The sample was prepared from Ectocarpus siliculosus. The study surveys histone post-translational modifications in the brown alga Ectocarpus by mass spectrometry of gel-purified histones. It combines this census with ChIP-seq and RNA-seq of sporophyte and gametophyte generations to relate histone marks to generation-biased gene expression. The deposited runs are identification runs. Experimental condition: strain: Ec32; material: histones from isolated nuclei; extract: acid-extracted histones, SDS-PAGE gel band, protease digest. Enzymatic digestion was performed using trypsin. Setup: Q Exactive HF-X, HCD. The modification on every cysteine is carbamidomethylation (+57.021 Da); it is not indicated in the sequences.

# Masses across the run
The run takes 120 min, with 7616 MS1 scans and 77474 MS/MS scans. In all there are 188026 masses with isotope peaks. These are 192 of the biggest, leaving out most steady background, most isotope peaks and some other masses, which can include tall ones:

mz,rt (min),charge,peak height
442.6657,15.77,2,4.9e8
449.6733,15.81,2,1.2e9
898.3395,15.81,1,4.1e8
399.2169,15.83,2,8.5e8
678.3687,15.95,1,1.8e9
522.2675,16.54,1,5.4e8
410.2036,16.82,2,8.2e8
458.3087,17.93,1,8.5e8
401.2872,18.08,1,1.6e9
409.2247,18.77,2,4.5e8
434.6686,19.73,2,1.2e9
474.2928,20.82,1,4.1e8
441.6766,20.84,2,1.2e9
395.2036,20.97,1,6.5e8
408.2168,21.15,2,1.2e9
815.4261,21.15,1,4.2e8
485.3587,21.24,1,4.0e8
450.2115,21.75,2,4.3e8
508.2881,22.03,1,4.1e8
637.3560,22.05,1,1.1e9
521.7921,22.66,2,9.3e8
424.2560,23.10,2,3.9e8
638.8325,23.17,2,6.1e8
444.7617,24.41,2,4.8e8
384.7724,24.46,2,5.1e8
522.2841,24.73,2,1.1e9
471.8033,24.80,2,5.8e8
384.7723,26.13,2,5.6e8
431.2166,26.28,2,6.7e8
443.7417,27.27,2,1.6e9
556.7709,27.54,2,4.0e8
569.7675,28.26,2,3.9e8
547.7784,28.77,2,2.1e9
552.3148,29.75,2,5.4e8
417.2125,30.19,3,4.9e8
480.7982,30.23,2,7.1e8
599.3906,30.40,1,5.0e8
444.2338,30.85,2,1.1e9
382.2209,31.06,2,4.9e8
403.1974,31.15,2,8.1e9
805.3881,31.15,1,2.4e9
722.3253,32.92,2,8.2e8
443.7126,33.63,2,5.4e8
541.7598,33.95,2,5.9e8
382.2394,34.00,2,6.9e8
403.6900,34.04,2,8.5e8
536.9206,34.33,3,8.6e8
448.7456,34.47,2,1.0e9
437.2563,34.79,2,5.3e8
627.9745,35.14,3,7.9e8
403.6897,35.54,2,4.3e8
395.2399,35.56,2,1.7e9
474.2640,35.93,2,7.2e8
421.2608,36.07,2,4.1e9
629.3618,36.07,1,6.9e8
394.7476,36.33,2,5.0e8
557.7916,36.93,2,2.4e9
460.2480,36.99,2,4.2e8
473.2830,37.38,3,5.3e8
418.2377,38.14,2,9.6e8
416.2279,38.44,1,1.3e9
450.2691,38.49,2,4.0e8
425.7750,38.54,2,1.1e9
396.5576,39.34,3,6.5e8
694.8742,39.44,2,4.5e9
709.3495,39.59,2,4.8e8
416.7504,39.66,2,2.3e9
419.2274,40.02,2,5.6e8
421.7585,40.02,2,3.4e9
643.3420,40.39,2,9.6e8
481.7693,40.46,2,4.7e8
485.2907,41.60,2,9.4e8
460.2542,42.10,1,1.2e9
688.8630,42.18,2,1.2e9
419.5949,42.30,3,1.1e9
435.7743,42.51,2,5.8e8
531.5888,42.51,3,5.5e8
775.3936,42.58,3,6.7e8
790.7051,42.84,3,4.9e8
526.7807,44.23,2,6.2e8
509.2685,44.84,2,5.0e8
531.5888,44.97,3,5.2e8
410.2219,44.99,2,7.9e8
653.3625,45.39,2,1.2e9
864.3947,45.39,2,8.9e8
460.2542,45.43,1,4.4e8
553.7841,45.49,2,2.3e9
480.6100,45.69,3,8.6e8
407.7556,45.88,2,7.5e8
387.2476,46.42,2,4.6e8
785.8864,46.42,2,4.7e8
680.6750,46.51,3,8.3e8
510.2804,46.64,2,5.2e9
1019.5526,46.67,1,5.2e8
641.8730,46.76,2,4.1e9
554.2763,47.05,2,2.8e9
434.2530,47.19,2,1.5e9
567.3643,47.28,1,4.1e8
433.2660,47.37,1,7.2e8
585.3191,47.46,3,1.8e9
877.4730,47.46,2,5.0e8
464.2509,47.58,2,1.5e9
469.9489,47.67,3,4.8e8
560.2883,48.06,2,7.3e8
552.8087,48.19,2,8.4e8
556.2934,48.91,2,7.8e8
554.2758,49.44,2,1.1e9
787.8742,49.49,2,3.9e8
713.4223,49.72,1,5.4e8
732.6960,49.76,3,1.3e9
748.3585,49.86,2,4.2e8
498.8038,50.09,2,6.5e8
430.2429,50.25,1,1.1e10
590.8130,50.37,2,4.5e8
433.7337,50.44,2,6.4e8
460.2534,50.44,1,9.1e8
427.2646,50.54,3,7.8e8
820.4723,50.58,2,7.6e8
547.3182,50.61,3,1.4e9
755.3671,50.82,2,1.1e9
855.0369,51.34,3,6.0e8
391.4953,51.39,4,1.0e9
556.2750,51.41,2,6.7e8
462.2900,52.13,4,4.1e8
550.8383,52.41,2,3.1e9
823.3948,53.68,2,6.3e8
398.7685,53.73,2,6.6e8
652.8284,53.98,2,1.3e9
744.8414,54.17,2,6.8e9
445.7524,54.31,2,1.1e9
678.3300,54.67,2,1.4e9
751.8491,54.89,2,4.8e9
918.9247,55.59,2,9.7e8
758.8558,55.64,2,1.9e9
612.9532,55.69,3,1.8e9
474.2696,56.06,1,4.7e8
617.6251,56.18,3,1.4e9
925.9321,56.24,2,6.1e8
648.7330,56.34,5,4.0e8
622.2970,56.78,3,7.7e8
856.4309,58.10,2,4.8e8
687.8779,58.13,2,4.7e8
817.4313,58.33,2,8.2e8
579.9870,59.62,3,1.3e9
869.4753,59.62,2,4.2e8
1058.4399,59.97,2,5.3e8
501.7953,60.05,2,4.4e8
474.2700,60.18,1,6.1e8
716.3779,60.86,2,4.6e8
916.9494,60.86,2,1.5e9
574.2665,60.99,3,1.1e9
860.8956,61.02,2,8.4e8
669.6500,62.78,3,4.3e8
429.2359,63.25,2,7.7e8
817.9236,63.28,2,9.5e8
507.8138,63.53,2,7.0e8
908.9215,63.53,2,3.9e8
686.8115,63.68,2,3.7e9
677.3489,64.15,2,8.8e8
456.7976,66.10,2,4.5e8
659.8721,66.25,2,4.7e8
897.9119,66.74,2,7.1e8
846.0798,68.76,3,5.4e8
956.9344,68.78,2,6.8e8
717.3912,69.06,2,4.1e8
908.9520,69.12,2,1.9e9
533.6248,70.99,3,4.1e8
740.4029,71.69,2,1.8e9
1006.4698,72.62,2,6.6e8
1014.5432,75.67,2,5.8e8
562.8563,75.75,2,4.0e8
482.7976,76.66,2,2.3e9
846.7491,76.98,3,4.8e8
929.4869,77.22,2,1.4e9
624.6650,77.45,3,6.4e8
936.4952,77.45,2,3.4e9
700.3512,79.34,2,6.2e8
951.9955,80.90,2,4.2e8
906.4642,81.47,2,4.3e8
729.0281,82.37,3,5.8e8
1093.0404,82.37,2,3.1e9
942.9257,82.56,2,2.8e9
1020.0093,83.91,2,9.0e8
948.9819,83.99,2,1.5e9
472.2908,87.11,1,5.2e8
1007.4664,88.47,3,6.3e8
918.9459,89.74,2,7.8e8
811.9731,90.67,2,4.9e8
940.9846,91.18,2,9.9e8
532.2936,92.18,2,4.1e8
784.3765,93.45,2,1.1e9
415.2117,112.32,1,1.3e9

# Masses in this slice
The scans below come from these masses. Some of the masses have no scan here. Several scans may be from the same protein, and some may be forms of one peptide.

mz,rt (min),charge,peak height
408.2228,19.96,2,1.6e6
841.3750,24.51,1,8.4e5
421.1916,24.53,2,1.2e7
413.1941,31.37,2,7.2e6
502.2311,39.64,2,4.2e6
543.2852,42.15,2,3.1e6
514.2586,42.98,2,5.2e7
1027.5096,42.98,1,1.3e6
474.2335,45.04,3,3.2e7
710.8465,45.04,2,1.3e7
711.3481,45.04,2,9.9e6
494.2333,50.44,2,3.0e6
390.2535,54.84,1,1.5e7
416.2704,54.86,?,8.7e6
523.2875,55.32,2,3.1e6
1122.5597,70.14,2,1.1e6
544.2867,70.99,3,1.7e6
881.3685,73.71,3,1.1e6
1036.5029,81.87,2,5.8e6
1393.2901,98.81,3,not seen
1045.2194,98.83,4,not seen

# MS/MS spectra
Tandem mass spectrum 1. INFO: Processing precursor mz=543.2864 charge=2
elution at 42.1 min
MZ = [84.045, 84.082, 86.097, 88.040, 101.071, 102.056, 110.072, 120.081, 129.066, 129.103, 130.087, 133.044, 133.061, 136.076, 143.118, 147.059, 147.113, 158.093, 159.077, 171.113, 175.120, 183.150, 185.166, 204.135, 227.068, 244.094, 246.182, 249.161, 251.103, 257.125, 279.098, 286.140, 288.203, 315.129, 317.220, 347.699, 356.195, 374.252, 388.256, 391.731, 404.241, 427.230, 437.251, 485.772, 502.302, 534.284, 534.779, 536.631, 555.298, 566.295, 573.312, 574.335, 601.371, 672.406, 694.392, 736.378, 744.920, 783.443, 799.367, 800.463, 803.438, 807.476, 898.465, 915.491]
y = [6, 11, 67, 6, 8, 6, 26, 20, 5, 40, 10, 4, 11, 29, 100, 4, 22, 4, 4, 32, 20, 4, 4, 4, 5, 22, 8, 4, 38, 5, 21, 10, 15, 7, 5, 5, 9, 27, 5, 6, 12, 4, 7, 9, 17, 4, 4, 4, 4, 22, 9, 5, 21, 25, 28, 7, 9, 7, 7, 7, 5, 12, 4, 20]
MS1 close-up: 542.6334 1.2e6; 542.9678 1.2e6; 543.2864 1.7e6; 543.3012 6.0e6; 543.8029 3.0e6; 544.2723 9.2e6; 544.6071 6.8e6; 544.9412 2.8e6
Peak assignments:
ion	m/z
y1	175.120
y3	437.251
y4	566.295
y5	694.392
y5++	347.699
y6	807.476
y6++	404.241
y7++	485.772
b2	279.098
y1-NH3	158.093
a1	88.040
a2	251.103
p-H2O++	534.284
p-NH3++	534.779
immonium E-H2O	84.045
immonium K-NH3	84.082
immonium L/I	86.097
immonium E	102.056
immonium Y	136.076
Assignment: DYLKEYVR
Confidence: confident
Other contenders: -
Source protein: TCTP domain-containing protein (Esi_0134_0028, D7FJI8)

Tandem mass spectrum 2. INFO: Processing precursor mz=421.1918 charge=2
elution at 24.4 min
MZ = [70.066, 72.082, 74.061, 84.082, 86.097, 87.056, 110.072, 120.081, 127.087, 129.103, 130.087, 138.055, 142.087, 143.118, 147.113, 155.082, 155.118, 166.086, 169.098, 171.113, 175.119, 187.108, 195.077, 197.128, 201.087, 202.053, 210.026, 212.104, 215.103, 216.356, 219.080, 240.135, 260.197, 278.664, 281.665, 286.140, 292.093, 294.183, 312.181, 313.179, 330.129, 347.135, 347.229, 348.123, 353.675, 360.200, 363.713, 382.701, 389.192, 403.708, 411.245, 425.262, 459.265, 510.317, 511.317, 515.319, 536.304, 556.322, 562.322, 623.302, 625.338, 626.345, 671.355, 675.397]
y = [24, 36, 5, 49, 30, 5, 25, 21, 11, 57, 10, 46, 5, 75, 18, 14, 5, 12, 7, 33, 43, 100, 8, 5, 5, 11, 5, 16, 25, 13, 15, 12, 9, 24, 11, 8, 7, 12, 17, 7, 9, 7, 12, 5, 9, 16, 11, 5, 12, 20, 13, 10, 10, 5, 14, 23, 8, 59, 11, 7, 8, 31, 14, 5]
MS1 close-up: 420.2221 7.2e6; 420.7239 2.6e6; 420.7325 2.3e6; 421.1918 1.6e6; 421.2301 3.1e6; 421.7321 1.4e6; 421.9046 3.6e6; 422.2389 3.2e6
Peak assignments:
ion	m/z
y1	166.086
y2	294.183
y5	623.302
b2	219.080
b3	348.123
b2-CH4SO	155.082
p-CH4SO++	389.192
immonium K-NH3	84.082
immonium F	120.081
Assignment: AM(+15.99)EAEKF
Confidence: probable
Other contenders: -
Source protein: TCTP domain-containing protein (Esi_0134_0028, D7FJI8)

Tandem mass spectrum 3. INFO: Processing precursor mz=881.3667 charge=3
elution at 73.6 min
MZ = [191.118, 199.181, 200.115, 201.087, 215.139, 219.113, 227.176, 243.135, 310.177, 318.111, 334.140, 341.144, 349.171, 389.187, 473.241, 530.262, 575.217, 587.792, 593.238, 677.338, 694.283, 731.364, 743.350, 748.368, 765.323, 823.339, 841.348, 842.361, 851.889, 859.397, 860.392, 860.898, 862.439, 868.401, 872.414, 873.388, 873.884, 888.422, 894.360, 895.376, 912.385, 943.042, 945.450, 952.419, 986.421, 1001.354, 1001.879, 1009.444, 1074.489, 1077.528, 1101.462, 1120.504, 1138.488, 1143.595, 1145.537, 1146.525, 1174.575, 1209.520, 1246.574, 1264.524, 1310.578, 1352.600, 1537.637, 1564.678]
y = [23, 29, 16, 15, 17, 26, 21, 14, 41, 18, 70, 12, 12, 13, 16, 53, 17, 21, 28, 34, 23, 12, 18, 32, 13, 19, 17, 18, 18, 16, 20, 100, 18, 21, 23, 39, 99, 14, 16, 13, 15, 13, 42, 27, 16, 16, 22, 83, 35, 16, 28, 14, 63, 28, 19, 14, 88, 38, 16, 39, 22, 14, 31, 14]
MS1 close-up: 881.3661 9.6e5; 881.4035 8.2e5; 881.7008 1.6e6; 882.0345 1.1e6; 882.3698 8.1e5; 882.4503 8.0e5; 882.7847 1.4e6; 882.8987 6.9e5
Peak assignments:
ion	m/z
y2	310.177
y3	473.241
y4	530.262
y5	677.338
y6	748.368
y8	952.419
y9	1009.444
y10	1138.488
y11	1209.520
y12	1310.578
b2	219.113
b3	334.140
b5	593.238
b6	694.283
b7	841.348
b8	912.385
y8-CH4SO	888.422
y9-CH4SO	945.450
y10-CH4SO	1074.489
y12-CH4SO	1246.574
b7-H2O	823.339
b8-NH3	895.376
a2	191.118
int(ADM)	318.111
Assignment: FADMQTFAGESM(+15.99)TAEGGM(+15.99)AFGYYK
Confidence: confident
Other contenders: -
Source protein: TCTP domain-containing protein (Esi_0134_0028, D7FJI8)

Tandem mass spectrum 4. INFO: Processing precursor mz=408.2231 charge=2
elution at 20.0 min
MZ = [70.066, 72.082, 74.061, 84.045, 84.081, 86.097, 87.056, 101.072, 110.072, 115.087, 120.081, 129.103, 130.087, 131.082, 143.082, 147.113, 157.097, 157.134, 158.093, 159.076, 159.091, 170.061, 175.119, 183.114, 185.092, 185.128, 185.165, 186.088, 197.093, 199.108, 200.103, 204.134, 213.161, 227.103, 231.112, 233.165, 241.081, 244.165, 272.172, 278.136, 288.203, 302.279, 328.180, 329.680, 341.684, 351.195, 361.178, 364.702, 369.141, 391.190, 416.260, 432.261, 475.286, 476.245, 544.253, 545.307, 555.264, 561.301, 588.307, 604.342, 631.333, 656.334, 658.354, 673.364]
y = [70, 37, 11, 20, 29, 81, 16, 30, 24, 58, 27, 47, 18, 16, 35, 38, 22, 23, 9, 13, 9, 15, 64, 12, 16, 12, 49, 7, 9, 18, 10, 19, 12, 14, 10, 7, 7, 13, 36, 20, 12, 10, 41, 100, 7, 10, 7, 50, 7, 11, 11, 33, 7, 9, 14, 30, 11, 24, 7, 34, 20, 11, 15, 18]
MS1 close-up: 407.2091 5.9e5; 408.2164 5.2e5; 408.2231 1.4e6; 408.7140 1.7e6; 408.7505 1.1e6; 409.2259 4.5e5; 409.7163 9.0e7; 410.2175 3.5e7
Peak assignments: -
Assignment: no peptide assigned

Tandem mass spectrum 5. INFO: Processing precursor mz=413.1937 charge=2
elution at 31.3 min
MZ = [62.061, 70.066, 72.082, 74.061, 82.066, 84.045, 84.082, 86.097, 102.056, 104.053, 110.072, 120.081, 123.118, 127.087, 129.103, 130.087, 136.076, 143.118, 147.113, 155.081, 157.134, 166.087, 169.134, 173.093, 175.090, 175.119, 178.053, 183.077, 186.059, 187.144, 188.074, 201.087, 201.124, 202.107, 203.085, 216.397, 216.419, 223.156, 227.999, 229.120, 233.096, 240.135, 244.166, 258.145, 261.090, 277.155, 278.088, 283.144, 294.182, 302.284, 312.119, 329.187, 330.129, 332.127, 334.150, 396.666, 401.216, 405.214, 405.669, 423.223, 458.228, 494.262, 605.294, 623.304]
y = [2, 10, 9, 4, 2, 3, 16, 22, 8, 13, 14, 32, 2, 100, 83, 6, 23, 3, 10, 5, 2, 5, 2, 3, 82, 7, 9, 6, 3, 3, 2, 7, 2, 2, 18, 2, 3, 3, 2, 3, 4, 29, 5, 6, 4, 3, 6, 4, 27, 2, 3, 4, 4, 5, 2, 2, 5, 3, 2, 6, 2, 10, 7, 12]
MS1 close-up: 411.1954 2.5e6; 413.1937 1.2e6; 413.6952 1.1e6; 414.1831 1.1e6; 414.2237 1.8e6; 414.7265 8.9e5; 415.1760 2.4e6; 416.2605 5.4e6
Compared with scan 2, the neutral mass is about 16.00 Da lighter. Recurring here: scan 2's y1, y2 and y5. Moved by the same mass: scan 2's b2 to 203.085, b3 to 332.127.
Peak assignments:
ion	m/z
y1	166.087
y2	294.182
y3	423.223
y4	494.262
y5	623.304
b2	203.085
b3	332.127
y2-NH3	277.155
y3-H2O	405.214
y5-H2O	605.294
a2	175.090
int(EAE-H2O)	312.119
int(EAE)	330.129
int(EAEK)	458.228
immonium E-H2O	84.045
immonium K-NH3	84.082
immonium E	102.056
immonium M	104.053
immonium F	120.081
Assignment: AMEAEKF
Confidence: confident
Other contenders: -
Source protein: TCTP domain-containing protein (Esi_0134_0028, D7FJI8)

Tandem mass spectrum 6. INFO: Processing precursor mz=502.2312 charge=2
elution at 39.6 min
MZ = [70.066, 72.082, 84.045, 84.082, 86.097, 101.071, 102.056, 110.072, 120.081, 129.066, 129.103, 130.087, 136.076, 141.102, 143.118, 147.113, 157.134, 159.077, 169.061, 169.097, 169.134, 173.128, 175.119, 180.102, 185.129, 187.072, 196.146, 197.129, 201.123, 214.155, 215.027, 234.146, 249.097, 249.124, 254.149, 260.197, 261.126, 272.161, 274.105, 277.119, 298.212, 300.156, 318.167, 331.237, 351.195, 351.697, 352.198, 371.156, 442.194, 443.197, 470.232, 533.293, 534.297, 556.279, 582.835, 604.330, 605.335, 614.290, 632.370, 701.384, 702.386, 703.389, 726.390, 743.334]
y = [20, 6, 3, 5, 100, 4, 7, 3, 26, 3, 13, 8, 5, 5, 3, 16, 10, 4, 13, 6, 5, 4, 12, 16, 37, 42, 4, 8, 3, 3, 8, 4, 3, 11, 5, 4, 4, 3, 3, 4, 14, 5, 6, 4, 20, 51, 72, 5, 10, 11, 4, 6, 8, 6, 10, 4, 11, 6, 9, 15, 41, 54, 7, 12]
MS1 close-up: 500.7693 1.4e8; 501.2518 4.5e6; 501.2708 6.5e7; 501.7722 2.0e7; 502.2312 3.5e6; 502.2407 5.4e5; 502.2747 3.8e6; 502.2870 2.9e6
Peak assignments:
ion	m/z
y1	175.119
y4	614.290
y5	743.334
b2	261.126
b2-CH4SO	197.129
p-CH4SO++	470.232
immonium E-H2O	84.045
immonium L/I	86.097
immonium E	102.056
immonium F	120.081
immonium Y	136.076
Assignment: LM(+15.99)EFYER
Confidence: probable
Other contenders: -
Source protein: NADH dehydrogenase subunit 7 (nad7, E6ZEU1)
Further peaks fit a co-eluting peptide: EGLPASDAIK, charge 2, m/z 500.77; its peaks: y1 147.113, b2 187.072, y2 260.197, b3 300.156, y3 331.237, y5 533.293, y6 604.330, y7 701.384

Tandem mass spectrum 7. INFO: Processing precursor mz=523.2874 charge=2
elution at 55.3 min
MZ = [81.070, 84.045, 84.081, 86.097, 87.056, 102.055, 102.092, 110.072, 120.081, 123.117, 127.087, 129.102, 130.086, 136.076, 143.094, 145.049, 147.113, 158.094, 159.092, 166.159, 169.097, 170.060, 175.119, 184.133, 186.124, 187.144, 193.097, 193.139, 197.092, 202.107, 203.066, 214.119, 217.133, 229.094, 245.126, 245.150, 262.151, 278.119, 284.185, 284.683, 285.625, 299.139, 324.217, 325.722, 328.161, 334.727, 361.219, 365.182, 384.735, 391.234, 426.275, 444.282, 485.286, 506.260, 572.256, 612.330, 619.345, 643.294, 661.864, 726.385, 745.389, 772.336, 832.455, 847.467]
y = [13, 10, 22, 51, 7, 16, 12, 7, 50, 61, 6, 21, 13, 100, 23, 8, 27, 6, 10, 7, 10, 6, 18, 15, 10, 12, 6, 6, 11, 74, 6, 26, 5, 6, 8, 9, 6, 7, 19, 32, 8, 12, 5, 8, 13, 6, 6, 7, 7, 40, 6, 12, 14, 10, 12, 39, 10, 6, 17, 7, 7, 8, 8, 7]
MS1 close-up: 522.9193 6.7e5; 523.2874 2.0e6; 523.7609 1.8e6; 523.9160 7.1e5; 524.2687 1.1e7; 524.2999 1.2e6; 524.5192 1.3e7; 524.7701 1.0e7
Peak assignments:
ion	m/z
y1	147.113
y3	391.234
y4	506.260
y5	619.345
y7	832.455
b2	214.119
b3	328.161
y1-H2O	129.102
y1-NH3	130.086
b2-NH3	197.092
a2	186.124
immonium K-NH3	84.081
immonium L/I	86.097
immonium N	87.056
immonium F	120.081
Assignment: VNNVIDPFK
Confidence: confident
Other contenders: -
Source protein: TCTP domain-containing protein (Esi_0134_0028, D7FJI8)
Further peaks fit a co-eluting peptide: WRNDAEVGYRPEFLVSR, charge 4, m/z 524.27; its peaks: y1 175.119, y2 262.151, y3 361.219, b4 572.256, b5 643.294, b6 772.336, y7 847.467

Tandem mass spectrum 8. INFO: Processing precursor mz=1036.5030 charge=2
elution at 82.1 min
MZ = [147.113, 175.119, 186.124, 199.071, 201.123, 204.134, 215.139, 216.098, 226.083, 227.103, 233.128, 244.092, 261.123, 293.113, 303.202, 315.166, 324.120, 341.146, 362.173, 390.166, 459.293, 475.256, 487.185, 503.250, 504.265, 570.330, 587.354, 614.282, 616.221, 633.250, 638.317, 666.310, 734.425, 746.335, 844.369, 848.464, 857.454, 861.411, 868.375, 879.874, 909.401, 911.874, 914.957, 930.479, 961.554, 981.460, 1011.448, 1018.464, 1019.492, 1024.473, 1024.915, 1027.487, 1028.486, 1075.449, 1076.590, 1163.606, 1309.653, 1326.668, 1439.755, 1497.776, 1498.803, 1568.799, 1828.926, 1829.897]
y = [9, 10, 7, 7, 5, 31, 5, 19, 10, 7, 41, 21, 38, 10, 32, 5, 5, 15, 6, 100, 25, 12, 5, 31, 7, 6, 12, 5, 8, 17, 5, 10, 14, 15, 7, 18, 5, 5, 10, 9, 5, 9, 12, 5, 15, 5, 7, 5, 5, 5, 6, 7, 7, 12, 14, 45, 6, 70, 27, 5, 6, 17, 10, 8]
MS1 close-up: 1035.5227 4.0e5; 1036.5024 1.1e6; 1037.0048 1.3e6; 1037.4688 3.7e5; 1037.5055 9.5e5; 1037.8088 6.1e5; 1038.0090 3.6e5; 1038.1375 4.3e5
Peak assignments:
ion	m/z
y1	147.113
y2	204.134
y3	303.202
y5	459.293
y6	587.354
y7	734.425
y8	848.464
y9	961.554
y11	1163.606
y12	1326.668
y13	1439.755
y14	1568.799
y16	1828.926
y16++	914.957
b2	244.092
b3	341.146
b5	633.250
b6	746.335
b7	909.401
y2-H2O	186.124
y6-NH3	570.330
y12-NH3	1309.653
b2-H2O	226.083
b3-NH3	324.120
b4-NH3	487.185
b5-NH3	616.221
a2	216.098
p-H2O++	1027.487
int(EP)	227.103
int(PY-CO)	233.128
int(PY)	261.123
int(YE)	293.113
int(EPY)	390.166
int(PYEI)	503.250
int(PYEIY)	666.310
Assignment: NEPYEIYSDLNFQGVVGK
Confidence: confident
Other contenders: -
Source protein: NADH dehydrogenase subunit 7 (nad7, E6ZEU1)

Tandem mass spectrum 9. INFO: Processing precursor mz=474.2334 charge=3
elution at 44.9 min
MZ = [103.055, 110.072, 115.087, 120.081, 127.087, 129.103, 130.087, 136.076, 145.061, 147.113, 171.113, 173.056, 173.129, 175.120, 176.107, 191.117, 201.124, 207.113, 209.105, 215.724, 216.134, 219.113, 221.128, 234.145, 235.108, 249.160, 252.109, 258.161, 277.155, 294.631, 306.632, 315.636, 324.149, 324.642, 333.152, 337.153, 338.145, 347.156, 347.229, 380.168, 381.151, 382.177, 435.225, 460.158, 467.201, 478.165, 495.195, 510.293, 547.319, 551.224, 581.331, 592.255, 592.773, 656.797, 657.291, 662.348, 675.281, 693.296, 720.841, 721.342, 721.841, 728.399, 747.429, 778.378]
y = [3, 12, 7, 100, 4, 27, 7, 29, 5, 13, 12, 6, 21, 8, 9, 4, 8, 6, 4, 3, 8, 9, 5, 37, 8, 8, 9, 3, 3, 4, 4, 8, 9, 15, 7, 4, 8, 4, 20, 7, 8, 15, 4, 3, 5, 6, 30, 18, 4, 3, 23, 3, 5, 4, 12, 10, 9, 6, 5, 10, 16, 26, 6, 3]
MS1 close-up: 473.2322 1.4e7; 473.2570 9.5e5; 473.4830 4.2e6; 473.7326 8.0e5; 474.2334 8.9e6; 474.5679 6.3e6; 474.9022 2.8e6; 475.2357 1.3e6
Peak assignments:
ion	m/z
y1	147.113
y2	234.145
y3	347.229
y4	510.293
y5	581.331
y6	728.399
b2	173.056
b4	381.151
b5	495.195
b7	693.296
b7++	347.156
y1-H2O	129.103
y1-NH3	130.087
y2-H2O	216.134
b5-NH3	478.165
b7-H2O	675.281
b7-H2O++	338.145
a2	145.061
a5	467.201
int(IS-CO)	173.129
int(FA-CO)	191.117
int(IS)	201.124
int(AY-CO)	207.113
int(AH)	209.105
int(FA)	219.113
int(AY)	235.108
int(YI-CO)	249.160
int(HN)	252.109
int(YI)	277.155
int(GAHN)	380.168
int(FAY)	382.177
int(AYIS)	435.225
immonium H	110.072
immonium F	120.081
immonium Y	136.076
Assignment: DGAHNPTFAYISK
Confidence: confident
Other contenders: -
Source protein: TCTP domain-containing protein (Esi_0134_0028, D7FJI8)

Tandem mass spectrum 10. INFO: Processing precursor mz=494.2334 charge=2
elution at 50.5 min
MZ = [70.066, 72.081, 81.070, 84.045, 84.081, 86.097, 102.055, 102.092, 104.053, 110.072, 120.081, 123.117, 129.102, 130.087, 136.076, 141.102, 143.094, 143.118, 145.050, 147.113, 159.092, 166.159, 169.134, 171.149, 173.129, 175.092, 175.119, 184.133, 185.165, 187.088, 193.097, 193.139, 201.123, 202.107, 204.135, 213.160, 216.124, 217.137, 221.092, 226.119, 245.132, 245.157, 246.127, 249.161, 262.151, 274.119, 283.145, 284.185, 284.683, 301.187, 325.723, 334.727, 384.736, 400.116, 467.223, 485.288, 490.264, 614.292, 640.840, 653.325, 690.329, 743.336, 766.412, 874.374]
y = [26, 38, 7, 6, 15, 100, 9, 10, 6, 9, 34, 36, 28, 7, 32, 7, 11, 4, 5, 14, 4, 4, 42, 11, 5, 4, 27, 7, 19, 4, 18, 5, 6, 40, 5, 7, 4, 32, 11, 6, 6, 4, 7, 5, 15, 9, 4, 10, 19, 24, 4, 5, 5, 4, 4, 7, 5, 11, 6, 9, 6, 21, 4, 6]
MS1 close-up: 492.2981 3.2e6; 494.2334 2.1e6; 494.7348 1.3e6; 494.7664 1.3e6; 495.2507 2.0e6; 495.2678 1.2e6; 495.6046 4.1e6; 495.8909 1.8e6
Compared with scan 6, the neutral mass is about 16.00 Da lighter. Recurring here: scan 6's y1, y4 and y5. Moved by the same mass: that scan's b2 to 245.132.
Peak assignments:
ion	m/z
y1	175.119
y3	467.223
y4	614.292
y5	743.336
y6	874.374
b2	245.132
a2	217.137
immonium E-H2O	84.045
immonium L/I	86.097
immonium E	102.055
immonium M	104.053
immonium F	120.081
immonium Y	136.076
Assignment: LMEFYER
Confidence: confident
Other contenders: -
Source protein: NADH dehydrogenase subunit 7 (nad7, E6ZEU1)

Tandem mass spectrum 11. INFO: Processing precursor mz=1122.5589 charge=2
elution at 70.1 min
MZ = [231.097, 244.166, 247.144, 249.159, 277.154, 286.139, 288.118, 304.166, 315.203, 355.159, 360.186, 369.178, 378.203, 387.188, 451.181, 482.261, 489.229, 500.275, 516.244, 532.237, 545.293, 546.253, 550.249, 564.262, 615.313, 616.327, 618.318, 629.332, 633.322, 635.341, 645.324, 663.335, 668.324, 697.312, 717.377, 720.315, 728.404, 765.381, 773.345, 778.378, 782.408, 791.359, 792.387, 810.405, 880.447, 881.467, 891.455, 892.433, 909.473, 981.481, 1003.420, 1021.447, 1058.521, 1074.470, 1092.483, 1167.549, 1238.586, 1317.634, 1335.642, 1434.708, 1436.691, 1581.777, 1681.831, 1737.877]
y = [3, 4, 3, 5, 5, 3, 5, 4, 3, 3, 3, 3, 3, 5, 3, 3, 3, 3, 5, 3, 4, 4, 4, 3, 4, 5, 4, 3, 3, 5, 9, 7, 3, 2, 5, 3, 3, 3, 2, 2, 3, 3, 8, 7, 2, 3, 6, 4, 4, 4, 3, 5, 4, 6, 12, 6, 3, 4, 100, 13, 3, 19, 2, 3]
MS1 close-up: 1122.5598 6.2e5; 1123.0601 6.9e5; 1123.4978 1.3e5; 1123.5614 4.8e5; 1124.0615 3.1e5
Peak assignments:
ion	m/z
y2	244.166
y3	315.203
y5	545.293
y6	616.327
y7	717.377
y8	880.447
y9	981.481
y11	1167.549
y12	1238.586
y13	1335.642
y13++	668.324
y14	1434.708
y15	1581.777
y17	1737.877
b2	277.154
b3	378.203
b5	564.262
b6	663.335
b7	810.405
b8	909.473
y13-H2O	1317.634
b4-H2O	489.229
b5-H2O	546.253
b6-H2O	645.324
b7-H2O	792.387
b8-H2O	891.455
a2	249.159
a6	635.341
a7	782.408
int(TE)	231.097
int(VF)	247.144
int(EGV)	286.139
int(TEG)	288.118
int(GVF)	304.166
int(PAGE)	355.159
int(TEGV)	387.188
int(YTEG)	451.181
Assignment: LYTEGVFVPAGETYTATEAPK
Confidence: confident
Other contenders: -
Source protein: NADH dehydrogenase subunit 7 (nad7, E6ZEU1)

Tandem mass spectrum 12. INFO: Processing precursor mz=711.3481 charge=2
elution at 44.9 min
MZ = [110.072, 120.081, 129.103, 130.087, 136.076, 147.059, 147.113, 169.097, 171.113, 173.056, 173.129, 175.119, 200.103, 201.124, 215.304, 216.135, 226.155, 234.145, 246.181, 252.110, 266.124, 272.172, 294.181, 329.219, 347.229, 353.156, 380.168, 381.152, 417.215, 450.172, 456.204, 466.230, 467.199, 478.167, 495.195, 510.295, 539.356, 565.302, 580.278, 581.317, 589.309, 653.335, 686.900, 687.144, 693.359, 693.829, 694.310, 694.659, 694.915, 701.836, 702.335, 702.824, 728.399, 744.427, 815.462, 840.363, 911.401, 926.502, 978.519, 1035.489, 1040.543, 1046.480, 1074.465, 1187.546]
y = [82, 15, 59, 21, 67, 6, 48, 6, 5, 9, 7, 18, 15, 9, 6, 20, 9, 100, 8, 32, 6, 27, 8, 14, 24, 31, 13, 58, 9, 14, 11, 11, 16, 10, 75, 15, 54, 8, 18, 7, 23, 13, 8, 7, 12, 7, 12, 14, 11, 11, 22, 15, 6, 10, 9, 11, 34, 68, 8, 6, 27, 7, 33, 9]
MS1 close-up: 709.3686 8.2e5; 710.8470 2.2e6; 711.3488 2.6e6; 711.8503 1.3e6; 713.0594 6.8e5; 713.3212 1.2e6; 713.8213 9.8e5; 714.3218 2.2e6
Peak assignments:
ion	m/z
y1	147.113
y2	234.145
y3	347.229
y4	510.295
y6	728.399
y8	926.502
y9	1040.543
y10++	589.309
y12++	653.335
b2	173.056
b4	381.152
b5	495.195
b8	840.363
b9	911.401
b9++	456.204
b10	1074.465
b11	1187.546
y1-H2O	129.103
y1-NH3	130.087
y2-H2O	216.135
y3-H2O	329.219
b5-NH3	478.167
a4	353.156
a5	467.199
p-H2O++	701.836
p-NH3++	702.335
int(IS-CO)	173.129
int(IS)	201.124
int(HN)	252.110
int(GAH)	266.124
int(GAHN)	380.168
int(PTFA)	417.215
int(PTFAY)	580.278
int(PTFAYI)	693.359
immonium H	110.072
immonium F	120.081
immonium Y	136.076
Assignment: DGAHNPTFAYISK as its M+1 isotope
Confidence: confident
Other contenders: -
Source protein: TCTP domain-containing protein (Esi_0134_0028, D7FJI8)

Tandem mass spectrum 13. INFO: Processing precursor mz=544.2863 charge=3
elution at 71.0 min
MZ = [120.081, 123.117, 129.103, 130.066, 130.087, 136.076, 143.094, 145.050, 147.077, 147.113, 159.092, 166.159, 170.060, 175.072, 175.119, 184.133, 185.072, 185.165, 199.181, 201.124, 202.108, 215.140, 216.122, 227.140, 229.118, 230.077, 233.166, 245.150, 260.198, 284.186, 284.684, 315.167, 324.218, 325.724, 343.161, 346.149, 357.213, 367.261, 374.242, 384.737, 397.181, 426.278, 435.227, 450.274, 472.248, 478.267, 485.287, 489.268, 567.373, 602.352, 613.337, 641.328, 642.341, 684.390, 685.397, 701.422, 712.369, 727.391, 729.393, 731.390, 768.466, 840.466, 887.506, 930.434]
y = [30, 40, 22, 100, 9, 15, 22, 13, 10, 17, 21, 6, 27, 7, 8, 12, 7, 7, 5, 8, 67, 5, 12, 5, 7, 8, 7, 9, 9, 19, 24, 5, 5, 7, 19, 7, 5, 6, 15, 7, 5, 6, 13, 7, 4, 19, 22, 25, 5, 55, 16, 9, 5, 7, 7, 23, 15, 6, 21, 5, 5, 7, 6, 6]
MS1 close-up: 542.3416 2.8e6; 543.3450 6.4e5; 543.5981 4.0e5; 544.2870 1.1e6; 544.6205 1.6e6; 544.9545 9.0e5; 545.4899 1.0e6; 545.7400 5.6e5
Peak assignments: -
Assignment: unidentified

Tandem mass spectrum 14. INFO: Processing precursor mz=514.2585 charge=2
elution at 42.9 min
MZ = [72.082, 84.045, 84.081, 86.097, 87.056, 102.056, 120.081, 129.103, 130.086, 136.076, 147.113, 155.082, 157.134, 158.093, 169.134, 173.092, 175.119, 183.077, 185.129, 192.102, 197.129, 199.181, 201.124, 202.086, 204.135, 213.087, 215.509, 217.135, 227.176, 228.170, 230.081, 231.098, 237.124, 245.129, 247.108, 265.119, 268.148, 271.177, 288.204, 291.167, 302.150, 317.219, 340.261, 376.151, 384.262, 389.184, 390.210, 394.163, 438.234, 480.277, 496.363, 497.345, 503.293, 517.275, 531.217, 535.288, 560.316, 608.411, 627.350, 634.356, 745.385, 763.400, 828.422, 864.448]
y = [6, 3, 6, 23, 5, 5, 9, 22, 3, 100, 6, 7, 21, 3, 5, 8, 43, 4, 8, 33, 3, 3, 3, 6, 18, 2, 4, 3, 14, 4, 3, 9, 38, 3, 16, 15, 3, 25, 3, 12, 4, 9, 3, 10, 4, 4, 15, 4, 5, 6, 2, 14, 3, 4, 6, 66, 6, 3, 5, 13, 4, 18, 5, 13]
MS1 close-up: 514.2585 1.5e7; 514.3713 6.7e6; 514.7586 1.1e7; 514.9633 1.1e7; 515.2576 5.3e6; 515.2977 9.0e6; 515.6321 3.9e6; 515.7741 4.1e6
Peak assignments:
ion	m/z
y1	147.113
y3	291.167
y4	438.234
y5	535.288
y5++	268.148
y6	634.356
y7	763.400
y8	864.448
b2	265.119
b3	394.163
y1-H2O	129.103
y1-NH3	130.086
y5-H2O	517.275
y7-H2O	745.385
b2-H2O	247.108
b3-H2O	376.151
a2	237.124
int(VP-CO)	169.134
int(VP)	197.129
int(TE-H2O)	213.087
int(PF-CO)	217.135
int(TE)	231.098
int(PF)	245.129
int(PFG)	302.150
int(PFGS)	389.184
immonium V	72.082
immonium E-H2O	84.045
immonium K-NH3	84.081
immonium E	102.056
immonium F	120.081
immonium Y	136.076
Assignment: YTEVPFGSK
Confidence: confident
Other contenders: -
Source protein: TCTP domain-containing protein (Esi_0134_0028, D7FJI8)
Further peaks fit a co-eluting peptide: AIVKPVFNNGISQR, charge 3, m/z 514.96; its peaks: y1 175.119, b2 185.129, y3 390.210, y4 503.293, y5 560.316, b6 608.411

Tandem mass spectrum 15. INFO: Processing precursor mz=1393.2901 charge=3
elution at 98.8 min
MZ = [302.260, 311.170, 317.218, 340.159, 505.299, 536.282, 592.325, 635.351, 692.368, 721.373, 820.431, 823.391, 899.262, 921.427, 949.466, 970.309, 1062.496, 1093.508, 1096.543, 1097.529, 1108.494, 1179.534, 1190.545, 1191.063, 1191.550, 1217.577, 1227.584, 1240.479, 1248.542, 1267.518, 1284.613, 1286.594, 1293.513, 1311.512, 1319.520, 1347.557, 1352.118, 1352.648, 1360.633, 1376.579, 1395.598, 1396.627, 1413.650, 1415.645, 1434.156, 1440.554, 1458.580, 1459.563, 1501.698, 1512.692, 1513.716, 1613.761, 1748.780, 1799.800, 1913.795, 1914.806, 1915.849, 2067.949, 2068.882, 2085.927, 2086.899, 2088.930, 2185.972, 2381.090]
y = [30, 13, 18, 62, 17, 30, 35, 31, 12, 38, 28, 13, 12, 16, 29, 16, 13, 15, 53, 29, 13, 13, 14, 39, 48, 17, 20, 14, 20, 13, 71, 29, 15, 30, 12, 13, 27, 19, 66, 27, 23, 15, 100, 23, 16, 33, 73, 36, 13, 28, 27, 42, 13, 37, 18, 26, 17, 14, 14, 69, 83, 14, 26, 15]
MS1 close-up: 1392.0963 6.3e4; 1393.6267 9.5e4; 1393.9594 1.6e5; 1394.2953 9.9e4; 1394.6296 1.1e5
Peak assignments:
ion	m/z
y3	317.218
y5	505.299
y6	592.325
y7	721.373
y8	820.431
y9	949.466
y10	1096.543
y11	1227.584
y12	1284.613
y13	1413.650
y14	1512.692
y15	1613.761
y17	1799.800
y20	2085.927
y23	2381.090
y23++	1191.063
y26++	1360.633
y27++	1434.156
b11	1240.479
b12	1311.512
b13	1458.580
y13-NH3	1396.627
y20-H2O	2067.949
y20-NH3	2068.882
y26-NH3++	1352.118
b12-H2O	1293.513
b13-H2O	1440.554
int(NPV)	311.170
int(PQN)	340.159
int(PQNPV)	536.282
int(PQNPVV)	635.351
Assignment: DLISGDEM(+15.99)M(+15.99)TDAFPQNPVVGNDGETVEGMFEVESSTAVK
Confidence: probable
Other contenders: -
Source protein: TCTP domain-containing protein (Esi_0134_0028, D7FJI8)

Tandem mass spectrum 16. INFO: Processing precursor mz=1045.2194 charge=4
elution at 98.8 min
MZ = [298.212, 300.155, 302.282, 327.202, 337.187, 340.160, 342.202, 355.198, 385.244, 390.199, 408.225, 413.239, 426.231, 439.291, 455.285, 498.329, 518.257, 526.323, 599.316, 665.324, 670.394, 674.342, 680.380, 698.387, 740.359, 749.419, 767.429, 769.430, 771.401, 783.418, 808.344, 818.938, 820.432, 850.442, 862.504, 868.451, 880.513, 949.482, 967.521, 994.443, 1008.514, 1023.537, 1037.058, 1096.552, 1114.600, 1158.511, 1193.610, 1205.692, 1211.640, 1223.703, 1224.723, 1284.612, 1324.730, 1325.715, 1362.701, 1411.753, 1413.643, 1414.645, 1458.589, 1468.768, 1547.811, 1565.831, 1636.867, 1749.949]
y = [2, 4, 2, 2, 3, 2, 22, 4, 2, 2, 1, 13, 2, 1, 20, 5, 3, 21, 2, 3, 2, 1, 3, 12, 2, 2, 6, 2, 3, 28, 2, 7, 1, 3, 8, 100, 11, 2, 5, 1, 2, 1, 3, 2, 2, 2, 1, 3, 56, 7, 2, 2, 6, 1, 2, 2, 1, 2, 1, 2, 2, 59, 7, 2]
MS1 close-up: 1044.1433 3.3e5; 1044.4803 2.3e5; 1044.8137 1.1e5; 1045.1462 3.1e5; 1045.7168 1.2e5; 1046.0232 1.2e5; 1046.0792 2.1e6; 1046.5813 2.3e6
Same neutral mass as scan 15, in a different charge state and at about the same time. The peaks in common include scan 15's y8, y9, y10, y12 and y13.
Peak assignments:
ion	m/z
y8	820.432
y9	949.482
y10	1096.552
y12	1284.612
y13	1413.643
b3	342.202
y13 13C	1414.645
Assignment: DLISGDEM(+15.99)M(+15.99)TDAFPQNPVVGNDGETVEGMFEVESSTAVK
Confidence: possible
Other contenders: -
Source protein: TCTP domain-containing protein (Esi_0134_0028, D7FJI8), if the peptide is right
Further peaks fit a co-eluting peptide: DIILAPGSLPFVPPGVQADGK, charge 2, m/z 1046.08; its peaks: y4 390.199, b4 455.285, y5 518.257, b5 526.323, y7 674.342, b8 767.429, y8 771.401, y9 868.451, b9 880.513, y10 967.521, y12 1211.640, b12 1223.703, y13 1324.730, y14 1411.753, y15 1468.768, y16 1565.831, y17 1636.867, y18 1749.949

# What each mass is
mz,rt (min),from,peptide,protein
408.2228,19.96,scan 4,unlabelled,-
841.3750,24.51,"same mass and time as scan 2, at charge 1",AM(+15.99)EAEKF,TCTP domain-containing protein (D7FJI8)
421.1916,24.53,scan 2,AM(+15.99)EAEKF,TCTP domain-containing protein (D7FJI8)
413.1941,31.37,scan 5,AMEAEKF,TCTP domain-containing protein (D7FJI8)
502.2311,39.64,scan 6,LM(+15.99)EFYER,nad7
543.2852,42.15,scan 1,DYLKEYVR,TCTP domain-containing protein (D7FJI8)
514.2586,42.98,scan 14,YTEVPFGSK,TCTP domain-containing protein (D7FJI8)
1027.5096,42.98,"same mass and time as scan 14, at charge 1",YTEVPFGSK,TCTP domain-containing protein (D7FJI8)
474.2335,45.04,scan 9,DGAHNPTFAYISK,TCTP domain-containing protein (D7FJI8)
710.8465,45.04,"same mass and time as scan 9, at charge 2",DGAHNPTFAYISK,TCTP domain-containing protein (D7FJI8)
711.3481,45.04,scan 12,DGAHNPTFAYISK as its M+1 isotope,TCTP domain-containing protein (D7FJI8)
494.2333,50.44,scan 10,LMEFYER,nad7
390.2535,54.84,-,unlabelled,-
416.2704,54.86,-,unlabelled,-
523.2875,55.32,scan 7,VNNVIDPFK,TCTP domain-containing protein (D7FJI8)
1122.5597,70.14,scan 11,LYTEGVFVPAGETYTATEAPK,nad7
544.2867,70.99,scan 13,unlabelled,-
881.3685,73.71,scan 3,FADMQTFAGESM(+15.99)TAEGGM(+15.99)AFGYYK,TCTP domain-containing protein (D7FJI8)
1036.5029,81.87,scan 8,NEPYEIYSDLNFQGVVGK,nad7
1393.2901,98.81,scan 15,DLISGDEM(+15.99)M(+15.99)TDAFPQNPVVGNDGETVEGMFEVESSTAVK,TCTP domain-containing protein (D7FJI8)
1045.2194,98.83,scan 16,DLISGDEM(+15.99)M(+15.99)TDAFPQNPVVGNDGETVEGMFEVESSTAVK (uncertain),"TCTP domain-containing protein (D7FJI8), if the peptide is right"

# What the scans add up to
- Scans 1, 2, 3, 5, 7, 9, 12, 14 and 15: 7 peptides of TCTP domain-containing protein (Esi_0134_0028, D7FJI8). These scans cover residues 6-44, 71-88, 93-100 and 134-177 of its 177 residues. Scan 16 may belong here too.
- Scans 6, 8, 10 and 11: 3 peptides of NADH dehydrogenase subunit 7 (nad7, E6ZEU1). These scans cover residues 145-151, 240-257 and 319-339 of its 398 residues.